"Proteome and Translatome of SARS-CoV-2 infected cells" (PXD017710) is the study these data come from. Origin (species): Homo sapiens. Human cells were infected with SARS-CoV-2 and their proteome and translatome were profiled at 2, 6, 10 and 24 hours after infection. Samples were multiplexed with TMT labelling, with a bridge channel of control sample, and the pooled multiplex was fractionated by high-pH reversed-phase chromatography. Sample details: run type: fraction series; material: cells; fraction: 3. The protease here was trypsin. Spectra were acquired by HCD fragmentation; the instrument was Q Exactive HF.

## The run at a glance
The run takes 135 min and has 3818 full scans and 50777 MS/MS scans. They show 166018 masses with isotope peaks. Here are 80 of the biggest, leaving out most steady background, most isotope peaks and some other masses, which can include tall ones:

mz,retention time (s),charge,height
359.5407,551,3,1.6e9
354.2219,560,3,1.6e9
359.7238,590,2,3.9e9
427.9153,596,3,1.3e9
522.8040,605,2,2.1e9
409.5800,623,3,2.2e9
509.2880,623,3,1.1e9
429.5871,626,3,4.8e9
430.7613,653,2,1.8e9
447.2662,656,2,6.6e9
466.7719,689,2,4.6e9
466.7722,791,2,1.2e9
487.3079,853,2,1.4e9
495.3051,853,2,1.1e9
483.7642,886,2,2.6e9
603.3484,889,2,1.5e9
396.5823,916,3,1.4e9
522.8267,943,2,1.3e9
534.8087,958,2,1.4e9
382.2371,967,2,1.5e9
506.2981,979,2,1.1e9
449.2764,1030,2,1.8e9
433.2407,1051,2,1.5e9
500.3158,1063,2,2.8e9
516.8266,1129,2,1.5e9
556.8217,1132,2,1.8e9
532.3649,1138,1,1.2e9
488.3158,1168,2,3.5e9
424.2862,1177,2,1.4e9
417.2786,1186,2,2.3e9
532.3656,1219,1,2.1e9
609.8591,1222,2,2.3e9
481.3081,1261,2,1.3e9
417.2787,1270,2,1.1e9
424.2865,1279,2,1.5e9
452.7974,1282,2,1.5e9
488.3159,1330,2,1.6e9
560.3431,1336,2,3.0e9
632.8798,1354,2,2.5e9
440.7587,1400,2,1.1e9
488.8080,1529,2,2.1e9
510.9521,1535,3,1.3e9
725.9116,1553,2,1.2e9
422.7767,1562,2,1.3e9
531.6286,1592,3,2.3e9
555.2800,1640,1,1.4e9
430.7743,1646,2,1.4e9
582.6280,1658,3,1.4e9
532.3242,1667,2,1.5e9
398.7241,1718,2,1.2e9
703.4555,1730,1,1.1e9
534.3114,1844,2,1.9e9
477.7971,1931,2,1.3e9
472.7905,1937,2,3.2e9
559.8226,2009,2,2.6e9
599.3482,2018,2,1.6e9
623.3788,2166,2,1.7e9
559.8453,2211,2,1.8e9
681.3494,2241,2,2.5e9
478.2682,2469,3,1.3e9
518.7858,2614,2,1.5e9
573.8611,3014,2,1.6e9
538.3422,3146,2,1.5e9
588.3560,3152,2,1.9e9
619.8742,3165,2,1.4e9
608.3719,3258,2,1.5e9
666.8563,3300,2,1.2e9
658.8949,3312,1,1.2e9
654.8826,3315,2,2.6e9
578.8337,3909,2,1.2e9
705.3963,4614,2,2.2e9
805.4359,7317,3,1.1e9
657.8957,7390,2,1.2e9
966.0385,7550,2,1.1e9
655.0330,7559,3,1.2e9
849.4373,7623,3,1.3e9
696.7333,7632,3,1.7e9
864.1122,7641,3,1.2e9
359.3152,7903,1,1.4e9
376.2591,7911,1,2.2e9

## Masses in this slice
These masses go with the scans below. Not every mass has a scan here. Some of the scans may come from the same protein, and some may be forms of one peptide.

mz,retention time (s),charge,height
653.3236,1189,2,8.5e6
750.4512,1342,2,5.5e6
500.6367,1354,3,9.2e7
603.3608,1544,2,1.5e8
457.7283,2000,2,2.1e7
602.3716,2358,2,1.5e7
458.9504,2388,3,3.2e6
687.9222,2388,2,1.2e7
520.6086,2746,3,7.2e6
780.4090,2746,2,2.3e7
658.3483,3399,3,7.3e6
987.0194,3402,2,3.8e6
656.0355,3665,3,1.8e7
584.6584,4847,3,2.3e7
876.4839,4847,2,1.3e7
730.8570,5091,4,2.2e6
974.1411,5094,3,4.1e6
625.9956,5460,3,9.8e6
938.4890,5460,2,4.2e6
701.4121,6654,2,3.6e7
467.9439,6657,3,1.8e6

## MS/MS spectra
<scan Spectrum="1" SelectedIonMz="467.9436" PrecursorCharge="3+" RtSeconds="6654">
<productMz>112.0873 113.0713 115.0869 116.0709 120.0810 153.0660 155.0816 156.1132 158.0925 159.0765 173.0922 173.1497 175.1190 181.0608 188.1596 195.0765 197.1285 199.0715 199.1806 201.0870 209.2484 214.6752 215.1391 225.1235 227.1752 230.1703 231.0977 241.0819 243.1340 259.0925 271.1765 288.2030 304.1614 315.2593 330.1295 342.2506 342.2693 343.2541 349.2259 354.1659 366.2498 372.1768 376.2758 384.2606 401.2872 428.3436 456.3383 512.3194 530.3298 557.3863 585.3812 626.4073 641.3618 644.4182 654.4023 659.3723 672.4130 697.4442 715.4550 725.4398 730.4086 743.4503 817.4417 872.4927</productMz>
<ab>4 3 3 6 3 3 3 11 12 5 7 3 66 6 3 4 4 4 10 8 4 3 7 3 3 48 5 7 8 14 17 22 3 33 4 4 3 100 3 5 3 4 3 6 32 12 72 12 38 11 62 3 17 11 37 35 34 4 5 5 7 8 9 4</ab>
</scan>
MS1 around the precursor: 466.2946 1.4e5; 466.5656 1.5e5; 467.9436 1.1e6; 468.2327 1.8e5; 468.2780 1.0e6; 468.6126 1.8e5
Peak assignments:
* 343.2541 = b1
* 456.3383 = b2
* 175.1190 = y1
* 585.3812 = b3
* 230.1703 = whole tag
* 530.3298 = y4
* 654.4023 = b4-H2O
* 659.3723 = y5
* 672.4130 = b4
* 315.2593 = a1
* 401.2872 = y3
* 288.2030 = y2
* 271.1765 = y2-NH3
* 641.3618 = y5-H2O
* 259.0925 = int(EE)
* 158.0925 = y1-NH3
* 428.3436 = a2
* 512.3194 = y4-H2O
* 557.3863 = a3
* 644.4182 = a4
* 199.1806 = int(LI-CO)
* 817.4417 = y7
* 743.4503 = b5
* 201.0870 = int(AE)
* 243.1340 = int(IE)
* 241.0819 = int(EE-H2O)
* 215.1391 = int(IE-CO)
* 173.0922 = int(AE-CO)
* 730.4086 = y6
* 384.2606 = y3-NH3
* 725.4398 = b5-H2O
* 354.1659 = int(EEL-H2O)
* 159.0765 = int(SA)
* 715.4550 = a5
* 231.0977 = int(EE-CO)
* 372.1768 = int(EEL)
* 330.1295 = int(AEE)
* 872.4927 = b6
* 112.0873 = imm(R-NH3)
* 227.1752 = int(LI)
* 225.1235 = int(IE-H2O)
Ranked matches:
#1 (tmt)-LIESAEELIR (prob. 99%)

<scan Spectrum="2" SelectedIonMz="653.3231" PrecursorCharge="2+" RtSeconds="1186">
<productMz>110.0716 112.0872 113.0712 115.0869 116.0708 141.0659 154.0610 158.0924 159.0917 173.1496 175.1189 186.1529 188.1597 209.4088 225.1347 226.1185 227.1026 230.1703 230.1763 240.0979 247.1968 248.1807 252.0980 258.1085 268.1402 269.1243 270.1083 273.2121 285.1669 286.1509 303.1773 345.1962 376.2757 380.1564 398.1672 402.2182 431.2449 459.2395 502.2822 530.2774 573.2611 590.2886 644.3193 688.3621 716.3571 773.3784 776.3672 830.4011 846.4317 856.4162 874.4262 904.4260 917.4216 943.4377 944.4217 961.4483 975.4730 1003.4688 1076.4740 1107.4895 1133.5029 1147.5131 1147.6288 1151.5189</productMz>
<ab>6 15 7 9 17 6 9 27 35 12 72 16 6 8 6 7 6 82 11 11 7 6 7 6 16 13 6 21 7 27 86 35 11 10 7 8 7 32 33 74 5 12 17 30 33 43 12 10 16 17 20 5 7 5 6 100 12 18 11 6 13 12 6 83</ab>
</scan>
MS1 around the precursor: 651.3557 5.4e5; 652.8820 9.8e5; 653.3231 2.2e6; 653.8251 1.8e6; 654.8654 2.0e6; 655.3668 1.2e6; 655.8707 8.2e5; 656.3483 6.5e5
Peak assignments:
* 961.4483 = y9
* 303.1773 = y2
* 230.1703 = whole tag
* 530.2774 = b4
* 175.1189 = y1
* 773.3784 = b6
* 345.1962 = b1
* 159.0917 = imm(W)
* 502.2822 = a4
* 716.3571 = b5
* 459.2395 = b3
* 688.3621 = a5
* 286.1509 = y2-NH3
* 158.0924 = y1-NH3
* 874.4262 = b7
* 1003.4688 = b8
* 644.3193 = p-H2O++
* 856.4162 = b7-H2O
* 846.4317 = a7
* 112.0872 = imm(R-NH3)
* 975.4730 = a8
* 590.2886 = y5
* 776.3672 = y6
* 240.0979 = int(EQ-H2O)
* 402.2182 = b2
* 285.1669 = y2-H2O
* 431.2449 = a3
* 944.4217 = y9-NH3
* 258.1085 = int(EQ)
* 904.4260 = y8
* 573.2611 = y5-NH3
* 943.4377 = y9-H2O
Ranked matches:
#1 (tmt)-DGGAWGTEQR (prob. 99%)

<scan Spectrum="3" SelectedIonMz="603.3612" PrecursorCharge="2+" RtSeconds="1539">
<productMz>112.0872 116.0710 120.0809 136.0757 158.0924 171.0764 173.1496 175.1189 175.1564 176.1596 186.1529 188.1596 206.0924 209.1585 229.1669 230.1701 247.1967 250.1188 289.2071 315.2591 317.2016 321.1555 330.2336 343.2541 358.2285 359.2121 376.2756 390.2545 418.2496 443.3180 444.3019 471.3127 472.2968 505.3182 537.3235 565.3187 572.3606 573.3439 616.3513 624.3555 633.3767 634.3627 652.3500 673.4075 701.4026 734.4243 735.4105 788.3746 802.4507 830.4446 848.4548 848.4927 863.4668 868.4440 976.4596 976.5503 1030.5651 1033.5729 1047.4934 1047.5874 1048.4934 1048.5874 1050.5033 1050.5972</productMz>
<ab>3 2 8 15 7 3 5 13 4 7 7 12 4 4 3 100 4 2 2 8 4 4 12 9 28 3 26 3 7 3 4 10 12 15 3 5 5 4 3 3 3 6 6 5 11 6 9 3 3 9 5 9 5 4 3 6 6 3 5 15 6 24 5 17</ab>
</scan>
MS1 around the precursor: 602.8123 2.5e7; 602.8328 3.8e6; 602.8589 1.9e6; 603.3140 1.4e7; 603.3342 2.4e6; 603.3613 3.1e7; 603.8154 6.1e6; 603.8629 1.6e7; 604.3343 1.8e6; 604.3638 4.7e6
Peak assignments: none made
Ranked matches: no peptide assigned

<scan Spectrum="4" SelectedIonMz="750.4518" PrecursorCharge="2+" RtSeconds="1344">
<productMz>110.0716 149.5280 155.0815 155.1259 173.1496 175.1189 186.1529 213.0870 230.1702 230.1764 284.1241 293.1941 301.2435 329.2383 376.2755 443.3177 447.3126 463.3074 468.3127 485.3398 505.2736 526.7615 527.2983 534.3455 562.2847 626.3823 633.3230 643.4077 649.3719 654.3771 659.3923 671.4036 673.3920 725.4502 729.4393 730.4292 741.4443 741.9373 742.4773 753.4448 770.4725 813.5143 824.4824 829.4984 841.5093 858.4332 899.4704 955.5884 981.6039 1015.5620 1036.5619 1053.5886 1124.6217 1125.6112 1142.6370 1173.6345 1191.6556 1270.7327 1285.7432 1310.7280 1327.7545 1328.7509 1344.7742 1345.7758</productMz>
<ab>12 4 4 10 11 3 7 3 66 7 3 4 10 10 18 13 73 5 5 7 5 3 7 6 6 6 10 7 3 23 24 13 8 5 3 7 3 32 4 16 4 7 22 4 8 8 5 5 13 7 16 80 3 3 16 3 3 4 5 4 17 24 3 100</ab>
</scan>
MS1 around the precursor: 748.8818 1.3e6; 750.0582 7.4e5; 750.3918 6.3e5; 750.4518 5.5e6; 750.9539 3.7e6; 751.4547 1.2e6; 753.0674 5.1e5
Peak assignments:
* 1053.5886 = b8
* 447.3126 = y2
* 230.1702 = whole tag
* 741.9373 = p-NH3++
* 659.3923 = y4
* 654.3771 = b4-NH3
* 824.4824 = b6-NH3
* 376.2755 = y1
* 1036.5619 = b8-NH3
* 753.4448 = b5-NH3
* 671.4036 = b4
* 329.2383 = b1
* 301.2435 = a1
* 841.5093 = b6
* 485.3398 = b2
* 730.4292 = y5
* 527.2983 = b8++
* 1015.5620 = y8
* 813.5143 = a6
* 643.4077 = a4
* 468.3127 = b2-NH3
* 829.4984 = y6
* 770.4725 = b5
* 742.4773 = a5
* 284.1241 = int(APD)
* 741.4443 = p-H2O++
* 1124.6217 = b9
* 213.0870 = int(PD)
Ranked matches:
#1 (tmt)-VRGEVAPDAK(tmt) (prob. 99%)
Further peaks fit a co-eluting peptide: (tmt)-ATC(cam)APQHGAPGPGPADASK(tmt)/3 at m/z 750.06, with y2 463.3074, y3 534.3455, b3 562.2847, b4 633.3230, y4 649.3719, b6 858.4332, y10 1125.6112

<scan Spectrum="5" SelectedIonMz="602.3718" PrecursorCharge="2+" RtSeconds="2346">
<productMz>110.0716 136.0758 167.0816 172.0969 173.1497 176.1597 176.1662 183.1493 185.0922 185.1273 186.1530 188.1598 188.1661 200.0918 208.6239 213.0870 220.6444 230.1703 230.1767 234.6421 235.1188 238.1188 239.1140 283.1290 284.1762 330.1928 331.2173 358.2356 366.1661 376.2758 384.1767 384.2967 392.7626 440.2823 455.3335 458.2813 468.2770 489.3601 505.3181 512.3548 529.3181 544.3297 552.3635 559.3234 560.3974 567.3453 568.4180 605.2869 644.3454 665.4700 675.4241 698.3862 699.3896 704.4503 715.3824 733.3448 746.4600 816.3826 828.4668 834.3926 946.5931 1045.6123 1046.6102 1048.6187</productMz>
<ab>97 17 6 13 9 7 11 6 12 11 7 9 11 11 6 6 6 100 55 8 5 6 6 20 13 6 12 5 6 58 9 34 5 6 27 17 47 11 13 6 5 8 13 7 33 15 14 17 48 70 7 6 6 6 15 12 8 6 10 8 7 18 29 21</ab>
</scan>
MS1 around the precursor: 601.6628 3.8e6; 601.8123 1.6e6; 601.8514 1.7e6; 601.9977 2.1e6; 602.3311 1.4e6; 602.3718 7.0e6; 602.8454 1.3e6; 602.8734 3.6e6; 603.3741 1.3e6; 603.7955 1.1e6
Peak assignments: none made
Ranked matches: no reliable match

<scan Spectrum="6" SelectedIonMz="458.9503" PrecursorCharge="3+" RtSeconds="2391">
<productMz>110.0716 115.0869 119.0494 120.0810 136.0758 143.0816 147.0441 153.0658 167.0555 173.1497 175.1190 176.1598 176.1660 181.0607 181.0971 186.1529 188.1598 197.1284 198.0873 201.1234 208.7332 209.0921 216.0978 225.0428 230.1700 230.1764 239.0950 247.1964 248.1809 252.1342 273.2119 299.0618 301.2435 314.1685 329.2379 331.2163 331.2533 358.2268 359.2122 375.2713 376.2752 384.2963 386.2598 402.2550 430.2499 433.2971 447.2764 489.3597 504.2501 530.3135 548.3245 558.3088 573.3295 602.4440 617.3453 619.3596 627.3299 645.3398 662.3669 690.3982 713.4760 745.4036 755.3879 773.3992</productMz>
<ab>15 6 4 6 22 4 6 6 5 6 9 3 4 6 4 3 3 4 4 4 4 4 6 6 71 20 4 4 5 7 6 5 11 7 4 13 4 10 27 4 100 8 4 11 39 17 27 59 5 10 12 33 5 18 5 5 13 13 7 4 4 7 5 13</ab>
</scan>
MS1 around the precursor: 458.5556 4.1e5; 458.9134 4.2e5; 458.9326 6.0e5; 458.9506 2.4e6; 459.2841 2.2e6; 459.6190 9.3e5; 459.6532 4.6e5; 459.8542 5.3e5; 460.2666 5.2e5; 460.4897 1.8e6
Peak assignments:
* 376.2752 = y1
* 230.1700 = whole tag
* 489.3597 = y2
* 430.2499 = b2
* 558.3088 = b3
* 359.2122 = b1
* 602.4440 = y3
* 627.3299 = b4-H2O
* 331.2163 = a1
* 645.3398 = b4
* 773.3992 = b5
* 402.2550 = a2
* 530.3135 = a3
* 745.4036 = a5
* 216.0978 = int(QS)
* 755.3879 = b5-H2O
* 617.3453 = a4
* 198.0873 = int(QS-H2O)
* 713.4760 = y4-NH3
Ranked matches:
#1 (tmt)-EAQSQLIK(tmt) (prob. 99%)

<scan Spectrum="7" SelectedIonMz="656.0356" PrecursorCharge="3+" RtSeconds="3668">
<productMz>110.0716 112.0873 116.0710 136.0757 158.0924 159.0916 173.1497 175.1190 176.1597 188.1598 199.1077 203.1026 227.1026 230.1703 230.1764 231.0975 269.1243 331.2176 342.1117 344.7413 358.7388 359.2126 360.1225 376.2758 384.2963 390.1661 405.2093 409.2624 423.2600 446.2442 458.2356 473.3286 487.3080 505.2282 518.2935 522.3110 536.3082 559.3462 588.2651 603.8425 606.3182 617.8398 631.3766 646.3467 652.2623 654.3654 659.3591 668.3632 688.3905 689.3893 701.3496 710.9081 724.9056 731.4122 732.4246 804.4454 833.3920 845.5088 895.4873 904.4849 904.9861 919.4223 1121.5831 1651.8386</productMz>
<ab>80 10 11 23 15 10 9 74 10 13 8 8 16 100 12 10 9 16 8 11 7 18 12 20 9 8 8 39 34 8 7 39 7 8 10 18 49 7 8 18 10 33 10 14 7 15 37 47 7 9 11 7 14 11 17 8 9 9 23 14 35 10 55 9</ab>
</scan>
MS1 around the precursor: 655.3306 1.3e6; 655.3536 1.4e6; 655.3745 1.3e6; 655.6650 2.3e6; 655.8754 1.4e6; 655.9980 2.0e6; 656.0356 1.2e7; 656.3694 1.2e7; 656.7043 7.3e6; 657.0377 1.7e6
Peak assignments:
* 230.1703 = whole tag
* 175.1190 = y1
* 1121.5831 = y9
* 536.3082 = b5++
* 668.3632 = b7++
* 659.3591 = b7-H2O++
* 423.2600 = b3++
* 617.8398 = b6++
* 895.4873 = y7
* 136.0757 = imm(Y)
* 359.2126 = b1
* 732.4246 = y6
* 331.2176 = a1
* 227.1026 = int(EP)
* 158.0924 = y1-NH3
* 724.9056 = b8++
* 631.3766 = y5
* 518.2935 = y4
* 231.0975 = int(TE)
* 112.0873 = imm(R-NH3)
* 845.5088 = b3
* 199.1077 = int(EP-CO)
* 405.2093 = y3
* 203.1026 = int(TE-CO)
* 804.4454 = y11++
* 390.1661 = int(PEY)
* 358.7388 = b2++
* 487.3080 = int(K(tmt)E)
Ranked matches:
#1 (tmt)-EK(tmt)EPEYTLLTER (prob. 99%)

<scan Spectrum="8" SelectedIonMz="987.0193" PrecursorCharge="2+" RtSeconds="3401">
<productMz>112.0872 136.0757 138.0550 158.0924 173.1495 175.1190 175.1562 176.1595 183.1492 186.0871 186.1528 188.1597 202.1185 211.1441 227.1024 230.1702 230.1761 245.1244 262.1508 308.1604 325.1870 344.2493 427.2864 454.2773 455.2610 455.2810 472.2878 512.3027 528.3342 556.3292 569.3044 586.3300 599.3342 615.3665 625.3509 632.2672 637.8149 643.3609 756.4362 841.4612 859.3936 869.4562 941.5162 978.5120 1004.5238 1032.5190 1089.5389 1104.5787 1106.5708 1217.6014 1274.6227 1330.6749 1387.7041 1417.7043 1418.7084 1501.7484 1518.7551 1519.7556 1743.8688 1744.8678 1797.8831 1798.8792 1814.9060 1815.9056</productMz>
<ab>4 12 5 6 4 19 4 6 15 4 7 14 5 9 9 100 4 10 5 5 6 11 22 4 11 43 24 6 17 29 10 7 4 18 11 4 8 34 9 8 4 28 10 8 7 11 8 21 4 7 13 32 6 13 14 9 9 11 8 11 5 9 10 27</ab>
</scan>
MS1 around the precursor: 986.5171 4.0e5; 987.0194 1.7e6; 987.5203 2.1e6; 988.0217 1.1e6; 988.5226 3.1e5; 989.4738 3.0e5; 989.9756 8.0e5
Peak assignments:
* 230.1702 = whole tag
* 455.2810 = b2
* 643.3609 = b4
* 1330.6749 = y12
* 556.3292 = b3
* 869.4562 = b6
* 472.2878 = y4
* 427.2864 = a2
* 1104.5787 = y10
* 175.1190 = y1
* 615.3665 = a4
* 528.3342 = a3
* 183.1492 = int(PI-CO)
* 1418.7084 = y13 isotope
* 1417.7043 = y13
* 1274.6227 = b10
* 136.0757 = imm(Y)
* 455.2610 = y4-NH3
* 625.3509 = b4-H2O
* 1032.5190 = b7
* 1519.7556 = y14 isotope
* 245.1244 = y2-NH3
* 569.3044 = y5-NH3
* 941.5162 = y9
* 211.1441 = int(PI)
* 1501.7484 = b12
* 227.1024 = int(PE)
* 1518.7551 = y14
* 756.4362 = y7
* 978.5120 = p-NH3++
* 841.4612 = a6
* 1089.5389 = b8
* 586.3300 = y5
* 1004.5238 = a7
* 1217.6014 = b9
* 158.0924 = y1-NH3
* 1387.7041 = b11
* 325.1870 = int(INP)
* 262.1508 = y2
* 186.0871 = int(GQ)
* 112.0872 = imm(R-NH3)
* 454.2773 = y4-H2O
* 632.2672 = int(PEYGQG)
Ranked matches:
#1 (tmt)-PQTSPEYGQGINPISR (prob. 99%)

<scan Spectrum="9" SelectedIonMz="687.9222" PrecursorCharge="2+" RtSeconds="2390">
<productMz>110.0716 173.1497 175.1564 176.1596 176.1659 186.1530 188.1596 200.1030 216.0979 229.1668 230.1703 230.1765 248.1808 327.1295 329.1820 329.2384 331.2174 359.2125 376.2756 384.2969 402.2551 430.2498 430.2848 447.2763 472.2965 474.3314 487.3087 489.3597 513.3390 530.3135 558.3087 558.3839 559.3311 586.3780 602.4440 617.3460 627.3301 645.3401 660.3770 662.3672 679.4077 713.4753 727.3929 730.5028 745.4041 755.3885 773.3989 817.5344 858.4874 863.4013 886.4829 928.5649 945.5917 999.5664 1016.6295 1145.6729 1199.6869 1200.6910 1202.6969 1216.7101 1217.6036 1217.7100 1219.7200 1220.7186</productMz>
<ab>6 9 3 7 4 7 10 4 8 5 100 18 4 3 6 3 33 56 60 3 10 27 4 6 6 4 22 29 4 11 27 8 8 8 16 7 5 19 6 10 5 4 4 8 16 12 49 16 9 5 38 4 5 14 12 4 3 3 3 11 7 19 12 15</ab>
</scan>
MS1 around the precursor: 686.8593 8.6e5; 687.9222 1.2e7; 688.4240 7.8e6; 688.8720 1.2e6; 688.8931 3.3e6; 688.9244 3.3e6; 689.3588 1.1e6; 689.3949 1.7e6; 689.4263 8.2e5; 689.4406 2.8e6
Same neutral mass as scan 6, at another charge and at about the same time. Recurring here: that scan's b1, b2, b3, b4, b5, y1, y2 and y3.
Peak assignments:
* 230.1703 = whole tag
* 376.2756 = y1
* 359.2125 = b1
* 773.3989 = b5
* 886.4829 = b6
* 331.2174 = a1
* 489.3597 = y2
* 430.2498 = b2
* 558.3087 = b3
* 645.3401 = b4
* 602.4440 = y3
* 745.4041 = a5
* 817.5344 = y5
* 999.5664 = b7
* 1016.6295 = y7
* 755.3885 = b5-H2O
* 530.3135 = a3
* 402.2551 = a2
* 858.4874 = a6
* 730.5028 = y4
* 216.0979 = int(QS)
* 617.3460 = a4
* 329.1820 = int(SQL)
* 945.5917 = y6
* 627.3301 = b4-H2O
* 679.4077 = p-NH3++
* 200.1030 = int(AQ)
* 713.4753 = y4-NH3
* 928.5649 = y6-NH3
Ranked matches:
#1 (tmt)-EAQSQLIK(tmt) (prob. 99%)

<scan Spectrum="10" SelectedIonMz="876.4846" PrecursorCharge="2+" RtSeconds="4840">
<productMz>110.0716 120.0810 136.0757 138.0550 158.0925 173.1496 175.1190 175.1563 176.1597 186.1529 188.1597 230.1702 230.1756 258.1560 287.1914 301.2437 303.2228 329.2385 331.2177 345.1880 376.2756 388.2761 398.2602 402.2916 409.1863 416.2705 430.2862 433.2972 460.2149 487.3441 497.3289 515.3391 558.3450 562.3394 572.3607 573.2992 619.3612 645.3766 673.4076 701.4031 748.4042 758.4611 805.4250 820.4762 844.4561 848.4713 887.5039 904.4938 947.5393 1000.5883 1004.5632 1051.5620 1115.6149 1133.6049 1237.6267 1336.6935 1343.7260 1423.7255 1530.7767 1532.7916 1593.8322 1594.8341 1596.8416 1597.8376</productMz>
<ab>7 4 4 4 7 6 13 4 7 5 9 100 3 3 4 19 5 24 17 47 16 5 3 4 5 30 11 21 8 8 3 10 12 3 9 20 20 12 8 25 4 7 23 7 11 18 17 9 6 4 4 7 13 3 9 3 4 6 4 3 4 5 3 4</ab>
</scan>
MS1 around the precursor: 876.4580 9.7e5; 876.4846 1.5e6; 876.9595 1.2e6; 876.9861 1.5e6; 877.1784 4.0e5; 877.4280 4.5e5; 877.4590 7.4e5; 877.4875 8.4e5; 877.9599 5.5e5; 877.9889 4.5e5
Peak assignments:
* 230.1702 = whole tag
* 416.2705 = b2
* 701.4031 = b5
* 329.2385 = b1
* 805.4250 = y6
* 433.2972 = y2
* 619.3612 = y4
* 301.2437 = a1
* 848.4713 = b6
* 376.2756 = y1
* 515.3391 = b3
* 904.4938 = y7
* 1237.6267 = y10
* 572.3607 = b4
* 673.4076 = a5
* 487.3441 = a3
* 1051.5620 = y8
* 820.4762 = a6
* 947.5393 = b7
* 1423.7255 = y12
* 388.2761 = a2
* 748.4042 = y5
* 1004.5632 = b8
* 120.0810 = imm(F)
* 562.3394 = y3
* 398.2602 = b2-H2O
* 497.3289 = b3-H2O
* 1133.6049 = b9
* 1336.6935 = y11
Ranked matches:
#1 (tmt)-VSVGEFVGEGEGK(tmt) (prob. 99%)
Further peaks fit a co-eluting peptide: (tmt)-TVQSLEIDLDSM(ox)R/2 at m/z 876.46, with y1 175.1190, y3 409.1863, b2 430.2862, b3 558.3450, b4 645.3766, b5 758.4611, b6 887.5039, b7 1000.5883, b8 1115.6149, b10 1343.7260

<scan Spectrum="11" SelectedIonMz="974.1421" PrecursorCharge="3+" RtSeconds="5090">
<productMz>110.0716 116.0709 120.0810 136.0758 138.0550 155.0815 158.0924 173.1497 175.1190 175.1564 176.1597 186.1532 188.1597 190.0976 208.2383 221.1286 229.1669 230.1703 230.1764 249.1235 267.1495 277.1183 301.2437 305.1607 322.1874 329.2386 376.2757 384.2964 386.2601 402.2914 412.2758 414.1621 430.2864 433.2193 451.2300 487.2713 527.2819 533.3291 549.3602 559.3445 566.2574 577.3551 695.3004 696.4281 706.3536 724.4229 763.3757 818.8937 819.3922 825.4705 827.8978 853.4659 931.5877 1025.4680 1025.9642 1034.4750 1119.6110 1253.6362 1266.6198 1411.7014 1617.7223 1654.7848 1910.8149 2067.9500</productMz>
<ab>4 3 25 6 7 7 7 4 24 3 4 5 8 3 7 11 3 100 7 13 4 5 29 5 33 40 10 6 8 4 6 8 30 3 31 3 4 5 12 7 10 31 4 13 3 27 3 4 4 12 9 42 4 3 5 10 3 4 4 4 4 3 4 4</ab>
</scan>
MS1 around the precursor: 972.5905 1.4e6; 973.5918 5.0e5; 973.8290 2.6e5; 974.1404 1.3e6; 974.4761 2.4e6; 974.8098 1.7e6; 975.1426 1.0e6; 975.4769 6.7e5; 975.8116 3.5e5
Peak assignments:
* 230.1703 = whole tag
* 853.4659 = b5
* 329.2386 = b1
* 322.1874 = y2
* 577.3551 = b3
* 451.2300 = y3
* 430.2864 = b2
* 301.2437 = a1
* 724.4229 = b4
* 120.0810 = imm(F)
* 175.1190 = y1
* 249.1235 = int(TF)
* 696.4281 = a4
* 549.3602 = a3
* 825.4705 = a5
* 221.1286 = int(TF-CO)
* 1034.4750 = y17++
* 566.2574 = y4
* 827.8978 = y12++
* 414.1621 = int(PGSGD)
* 158.0924 = y1-NH3
* 559.3445 = b3-H2O
* 155.0815 = int(PG)
* 412.2758 = b2-H2O
* 305.1607 = y2-NH3
* 1025.9642 = y17-NH3++
* 277.1183 = int(FE)
* 695.3004 = y5
* 402.2914 = a2
* 1253.6362 = y8
* 1411.7014 = y10
* 2067.9500 = y17
* 819.3922 = y12-H2O++ isotope
* 1266.6198 = b10
* 818.8937 = y12-H2O++
* 706.3536 = y10++
* 433.2193 = y3-H2O
* 763.3757 = y11++
* 1654.7848 = y12
* 1025.4680 = y17-H2O++
Ranked matches:
#1 (tmt)-VTFFEPGSGDENGTSNK(tmt)EDEFR (prob. 99%)

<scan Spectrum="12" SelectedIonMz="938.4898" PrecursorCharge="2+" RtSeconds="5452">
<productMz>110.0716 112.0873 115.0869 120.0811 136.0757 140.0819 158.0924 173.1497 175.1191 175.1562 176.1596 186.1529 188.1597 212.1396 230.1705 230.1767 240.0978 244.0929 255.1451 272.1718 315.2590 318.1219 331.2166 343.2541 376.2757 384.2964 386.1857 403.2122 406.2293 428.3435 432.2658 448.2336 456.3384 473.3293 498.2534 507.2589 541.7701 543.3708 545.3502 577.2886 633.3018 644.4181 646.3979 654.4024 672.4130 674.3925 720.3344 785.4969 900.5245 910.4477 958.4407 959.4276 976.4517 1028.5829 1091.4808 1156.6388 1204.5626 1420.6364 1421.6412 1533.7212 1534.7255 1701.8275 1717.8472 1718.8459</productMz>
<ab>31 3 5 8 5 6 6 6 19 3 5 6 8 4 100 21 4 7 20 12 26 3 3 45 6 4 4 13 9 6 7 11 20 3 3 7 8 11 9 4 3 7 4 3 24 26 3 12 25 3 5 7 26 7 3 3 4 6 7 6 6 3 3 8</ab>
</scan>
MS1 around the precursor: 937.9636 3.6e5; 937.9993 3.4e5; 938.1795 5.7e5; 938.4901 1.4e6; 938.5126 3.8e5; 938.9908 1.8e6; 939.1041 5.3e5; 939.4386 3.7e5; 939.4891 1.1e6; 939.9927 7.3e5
Peak assignments:
* 230.1705 = whole tag
* 343.2541 = b1
* 315.2590 = a1
* 976.4517 = y8
* 900.5245 = b6
* 672.4130 = b4
* 255.1451 = y2-NH3
* 456.3384 = b2
* 175.1191 = y1
* 403.2122 = y3
* 272.1718 = y2
* 785.4969 = b5
* 543.3708 = b3
* 244.0929 = int(DQ)
* 644.4181 = a4
* 1421.6412 = y12 isotope
* 1028.5829 = b7
* 959.4276 = y8-NH3
* 1420.6364 = y12
* 1534.7255 = y13 isotope
* 158.0924 = y1-NH3
* 1533.7212 = y13
* 428.3435 = a2
* 958.4407 = y8-H2O
* 1204.5626 = y10
* 386.1857 = y3-NH3
* 720.3344 = y6
* 112.0873 = imm(R-NH3)
* 1091.4808 = y9
* 654.4024 = b4-H2O
* 1156.6388 = b8
* 633.3018 = y5
Ranked matches:
#1 (tmt)-LLSELDQQSTEMPR (prob. 99%)

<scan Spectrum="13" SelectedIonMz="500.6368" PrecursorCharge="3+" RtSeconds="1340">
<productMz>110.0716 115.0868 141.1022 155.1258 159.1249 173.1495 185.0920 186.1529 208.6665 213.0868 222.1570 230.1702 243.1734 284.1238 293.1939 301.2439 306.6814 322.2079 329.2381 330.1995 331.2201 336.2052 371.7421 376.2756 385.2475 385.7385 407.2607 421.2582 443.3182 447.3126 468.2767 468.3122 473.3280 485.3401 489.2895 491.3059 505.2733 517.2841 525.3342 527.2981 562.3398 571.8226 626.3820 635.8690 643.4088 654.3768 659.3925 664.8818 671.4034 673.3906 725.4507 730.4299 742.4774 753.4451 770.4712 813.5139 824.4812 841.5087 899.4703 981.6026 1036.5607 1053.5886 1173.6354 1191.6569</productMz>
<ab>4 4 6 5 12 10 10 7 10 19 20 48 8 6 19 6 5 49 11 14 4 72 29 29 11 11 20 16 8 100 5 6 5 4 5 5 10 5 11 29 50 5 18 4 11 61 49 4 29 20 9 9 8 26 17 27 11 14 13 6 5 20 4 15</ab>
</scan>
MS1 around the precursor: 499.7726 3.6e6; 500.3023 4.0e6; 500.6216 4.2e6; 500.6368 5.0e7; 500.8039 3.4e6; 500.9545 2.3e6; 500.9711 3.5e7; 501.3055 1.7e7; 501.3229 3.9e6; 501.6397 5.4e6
The same neutral mass as scan 4, in a different charge state and at about the same time. The peaks in common include that scan's b5, b6, b8, b8++, y1, y2, y4 and y5.
Peak assignments:
* 447.3126 = y2
* 336.2052 = b4++
* 654.3768 = b4-NH3
* 562.3398 = y3
* 659.3925 = y4
* 230.1702 = whole tag
* 376.2756 = y1
* 671.4034 = b4
* 527.2981 = b8++
* 813.5139 = a6
* 753.4451 = b5-NH3
* 1053.5886 = b8
* 213.0868 = int(PD)
* 770.4712 = b5
* 421.2582 = b6++
* 330.1995 = y4++
* 841.5087 = b6
* 385.7385 = b5++
* 824.4812 = b6-NH3
* 525.3342 = b3-NH3
* 329.2381 = b1
* 643.4088 = a4
* 185.0920 = int(PD-CO)
* 730.4299 = y5
* 243.1734 = b2++
* 742.4774 = a5
* 301.2439 = a1
* 284.1238 = int(APD)
* 468.3122 = b2-NH3
* 1036.5607 = b8-NH3
* 485.3401 = b2
Ranked matches:
#1 (tmt)-VRGEVAPDAK(tmt) (prob. 99%)

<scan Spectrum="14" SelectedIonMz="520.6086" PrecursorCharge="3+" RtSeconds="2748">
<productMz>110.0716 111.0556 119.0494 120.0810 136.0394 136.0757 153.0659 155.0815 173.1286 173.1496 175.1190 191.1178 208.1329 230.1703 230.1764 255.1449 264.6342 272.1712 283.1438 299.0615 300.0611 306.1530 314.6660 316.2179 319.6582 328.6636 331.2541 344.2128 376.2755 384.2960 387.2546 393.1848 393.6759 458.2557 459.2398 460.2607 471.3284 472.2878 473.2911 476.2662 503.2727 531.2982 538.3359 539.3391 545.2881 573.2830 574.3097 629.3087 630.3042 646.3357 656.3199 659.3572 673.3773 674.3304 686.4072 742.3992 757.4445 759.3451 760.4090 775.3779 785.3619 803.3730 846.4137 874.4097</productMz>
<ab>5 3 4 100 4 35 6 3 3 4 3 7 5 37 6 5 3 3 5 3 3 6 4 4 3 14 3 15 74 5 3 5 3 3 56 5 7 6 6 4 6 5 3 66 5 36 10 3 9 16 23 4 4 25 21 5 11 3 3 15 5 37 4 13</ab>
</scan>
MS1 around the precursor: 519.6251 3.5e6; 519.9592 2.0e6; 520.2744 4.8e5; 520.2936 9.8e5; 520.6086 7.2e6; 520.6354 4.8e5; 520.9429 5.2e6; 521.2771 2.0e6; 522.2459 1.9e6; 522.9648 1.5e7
Peak assignments:
* 120.0810 = imm(F)
* 376.2755 = y1
* 539.3391 = y2
* 459.2398 = b2
* 803.3730 = b5
* 230.1703 = whole tag
* 573.2830 = b3
* 136.0757 = imm(Y)
* 674.3304 = b4
* 656.3199 = b4-H2O
* 686.4072 = y3
* 646.3357 = a4
* 775.3779 = a5
* 344.2128 = b1
* 874.4097 = b6
* 757.4445 = y4
* 785.3619 = b5-H2O
* 545.2881 = a3
* 846.4137 = a6
* 316.2179 = a1
Ranked matches:
#1 (tmt)-NDNTEAFYK(tmt) (prob. 99%)

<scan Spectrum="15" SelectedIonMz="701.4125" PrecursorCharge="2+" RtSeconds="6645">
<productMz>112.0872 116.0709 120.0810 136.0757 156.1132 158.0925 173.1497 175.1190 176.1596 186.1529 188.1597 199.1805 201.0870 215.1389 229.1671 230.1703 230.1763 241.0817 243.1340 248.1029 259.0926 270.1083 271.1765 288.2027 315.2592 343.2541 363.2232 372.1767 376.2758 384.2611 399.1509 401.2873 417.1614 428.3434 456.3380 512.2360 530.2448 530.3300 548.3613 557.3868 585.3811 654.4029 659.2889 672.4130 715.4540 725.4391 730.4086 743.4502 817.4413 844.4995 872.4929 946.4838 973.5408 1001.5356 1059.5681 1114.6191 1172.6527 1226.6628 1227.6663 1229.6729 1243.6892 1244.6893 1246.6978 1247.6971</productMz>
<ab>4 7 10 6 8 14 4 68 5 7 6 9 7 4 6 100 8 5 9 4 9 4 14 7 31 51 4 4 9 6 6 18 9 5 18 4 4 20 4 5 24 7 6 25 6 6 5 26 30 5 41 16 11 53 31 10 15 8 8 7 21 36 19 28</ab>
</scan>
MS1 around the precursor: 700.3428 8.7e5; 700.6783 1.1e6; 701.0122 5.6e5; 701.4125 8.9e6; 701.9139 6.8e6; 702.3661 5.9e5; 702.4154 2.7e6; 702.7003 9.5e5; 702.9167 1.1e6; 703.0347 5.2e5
Same neutral mass as scan 1, at another charge and at about the same time. Recurring here: scan 1's b5, b6, y1, y2, y3, y4, y6 and y7.
Peak assignments:
* 230.1703 = whole tag
* 175.1190 = y1
* 1001.5356 = b7
* 343.2541 = b1
* 872.4929 = b6
* 1059.5681 = y9
* 315.2592 = a1
* 817.4413 = y7
* 743.4502 = b5
* 672.4130 = b4
* 585.3811 = b3
* 530.3300 = y4
* 456.3380 = b2
* 401.2873 = y3
* 946.4838 = y8
* 271.1765 = y2-NH3
* 158.0925 = y1-NH3
* 973.5408 = a7
* 1114.6191 = b8
* 259.0926 = int(EE)
* 417.1614 = int(ESAE)
* 243.1340 = int(IE)
* 654.4029 = b4-H2O
* 288.2027 = y2
* 201.0870 = int(AE)
* 384.2611 = y3-NH3
* 725.4391 = b5-H2O
* 715.4540 = a5
* 844.4995 = a6
* 241.0817 = int(EE-H2O)
* 557.3868 = a3
* 428.3434 = a2
* 730.4086 = y6
* 215.1389 = int(IE-CO)
* 372.1767 = int(EEL)
* 112.0872 = imm(R-NH3)
Ranked matches:
#1 (tmt)-LIESAEELIR (prob. 99%)

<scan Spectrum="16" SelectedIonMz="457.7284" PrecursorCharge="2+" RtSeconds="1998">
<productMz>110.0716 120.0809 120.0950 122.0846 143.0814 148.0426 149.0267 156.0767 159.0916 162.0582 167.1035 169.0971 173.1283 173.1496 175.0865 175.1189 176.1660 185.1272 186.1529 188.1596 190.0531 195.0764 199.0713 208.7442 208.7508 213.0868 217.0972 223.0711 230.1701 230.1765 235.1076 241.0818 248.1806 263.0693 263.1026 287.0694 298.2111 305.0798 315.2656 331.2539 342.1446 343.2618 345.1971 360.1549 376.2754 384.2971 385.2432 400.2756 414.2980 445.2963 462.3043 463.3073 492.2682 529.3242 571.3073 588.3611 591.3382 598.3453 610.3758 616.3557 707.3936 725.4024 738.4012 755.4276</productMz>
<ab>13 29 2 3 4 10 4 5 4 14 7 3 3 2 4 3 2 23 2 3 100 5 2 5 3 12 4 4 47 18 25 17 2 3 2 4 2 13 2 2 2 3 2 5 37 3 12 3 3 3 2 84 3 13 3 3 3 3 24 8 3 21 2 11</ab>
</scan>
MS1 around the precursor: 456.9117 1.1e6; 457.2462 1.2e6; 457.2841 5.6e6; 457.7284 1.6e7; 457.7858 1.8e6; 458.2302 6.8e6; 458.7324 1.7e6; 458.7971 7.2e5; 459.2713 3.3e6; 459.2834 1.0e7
Peak assignments:
* 190.0531 = b1
* 725.4024 = y6
* 162.0582 = a1
* 707.3936 = y6-H2O
* 175.1189 = y1
Ranked matches:
#1 (ac)-M(ox)PRAEPR (prob. 65%)

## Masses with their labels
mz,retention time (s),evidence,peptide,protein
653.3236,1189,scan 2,(tmt)-DGGAWGTEQR,LGALS1
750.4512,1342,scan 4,(tmt)-VRGEVAPDAK(tmt),LGALS1
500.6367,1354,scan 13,(tmt)-VRGEVAPDAK(tmt),LGALS1
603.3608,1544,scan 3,unknown,-
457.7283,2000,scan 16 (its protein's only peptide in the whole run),(ac)-M(ox)PRAEPR (uncertain),"CCDC28A, if the peptide is right (rests on one peptide)"
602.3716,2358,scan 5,unknown,-
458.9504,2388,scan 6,(tmt)-EAQSQLIK(tmt),DNAJC3
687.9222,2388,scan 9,(tmt)-EAQSQLIK(tmt),DNAJC3
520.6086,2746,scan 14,(tmt)-NDNTEAFYK(tmt),DNAJC3
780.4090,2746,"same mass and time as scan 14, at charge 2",(tmt)-NDNTEAFYK(tmt),DNAJC3
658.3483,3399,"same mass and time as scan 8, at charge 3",(tmt)-PQTSPEYGQGINPISR,STAU1
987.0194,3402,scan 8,(tmt)-PQTSPEYGQGINPISR,STAU1
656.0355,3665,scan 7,(tmt)-EK(tmt)EPEYTLLTER,STAU1
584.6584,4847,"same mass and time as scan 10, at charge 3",(tmt)-VSVGEFVGEGEGK(tmt),STAU1
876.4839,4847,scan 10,(tmt)-VSVGEFVGEGEGK(tmt),STAU1
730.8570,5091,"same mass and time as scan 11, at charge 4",(tmt)-VTFFEPGSGDENGTSNK(tmt)EDEFR,STAU1
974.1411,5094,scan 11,(tmt)-VTFFEPGSGDENGTSNK(tmt)EDEFR,STAU1
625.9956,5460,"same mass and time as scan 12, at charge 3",(tmt)-LLSELDQQSTEMPR,STAU1
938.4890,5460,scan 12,(tmt)-LLSELDQQSTEMPR,STAU1
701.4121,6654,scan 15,(tmt)-LIESAEELIR,DNAJC3
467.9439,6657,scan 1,(tmt)-LIESAEELIR,DNAJC3

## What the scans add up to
- Scans 1, 6, 9, 14 and 15: 3 peptides of DnaJ homolog subfamily C member 3 (DNAJC3, Q13217). These scans cover residues 143-150, 219-227 and 271-280 of its 504 residues.
- Scans 2, 4 and 13: 2 peptides of Galectin-1 (LGALS1, P09382). These scans cover residues 20-29 and 65-74 of its 135 residues.
- Scans 7, 8, 10, 11 and 12: 5 peptides of Double-stranded RNA-binding protein Staufen homolog 1 (STAU1, O95793). These scans cover residues 220-232, 275-290, 300-311, 383-404 and 552-565 of its 577 residues.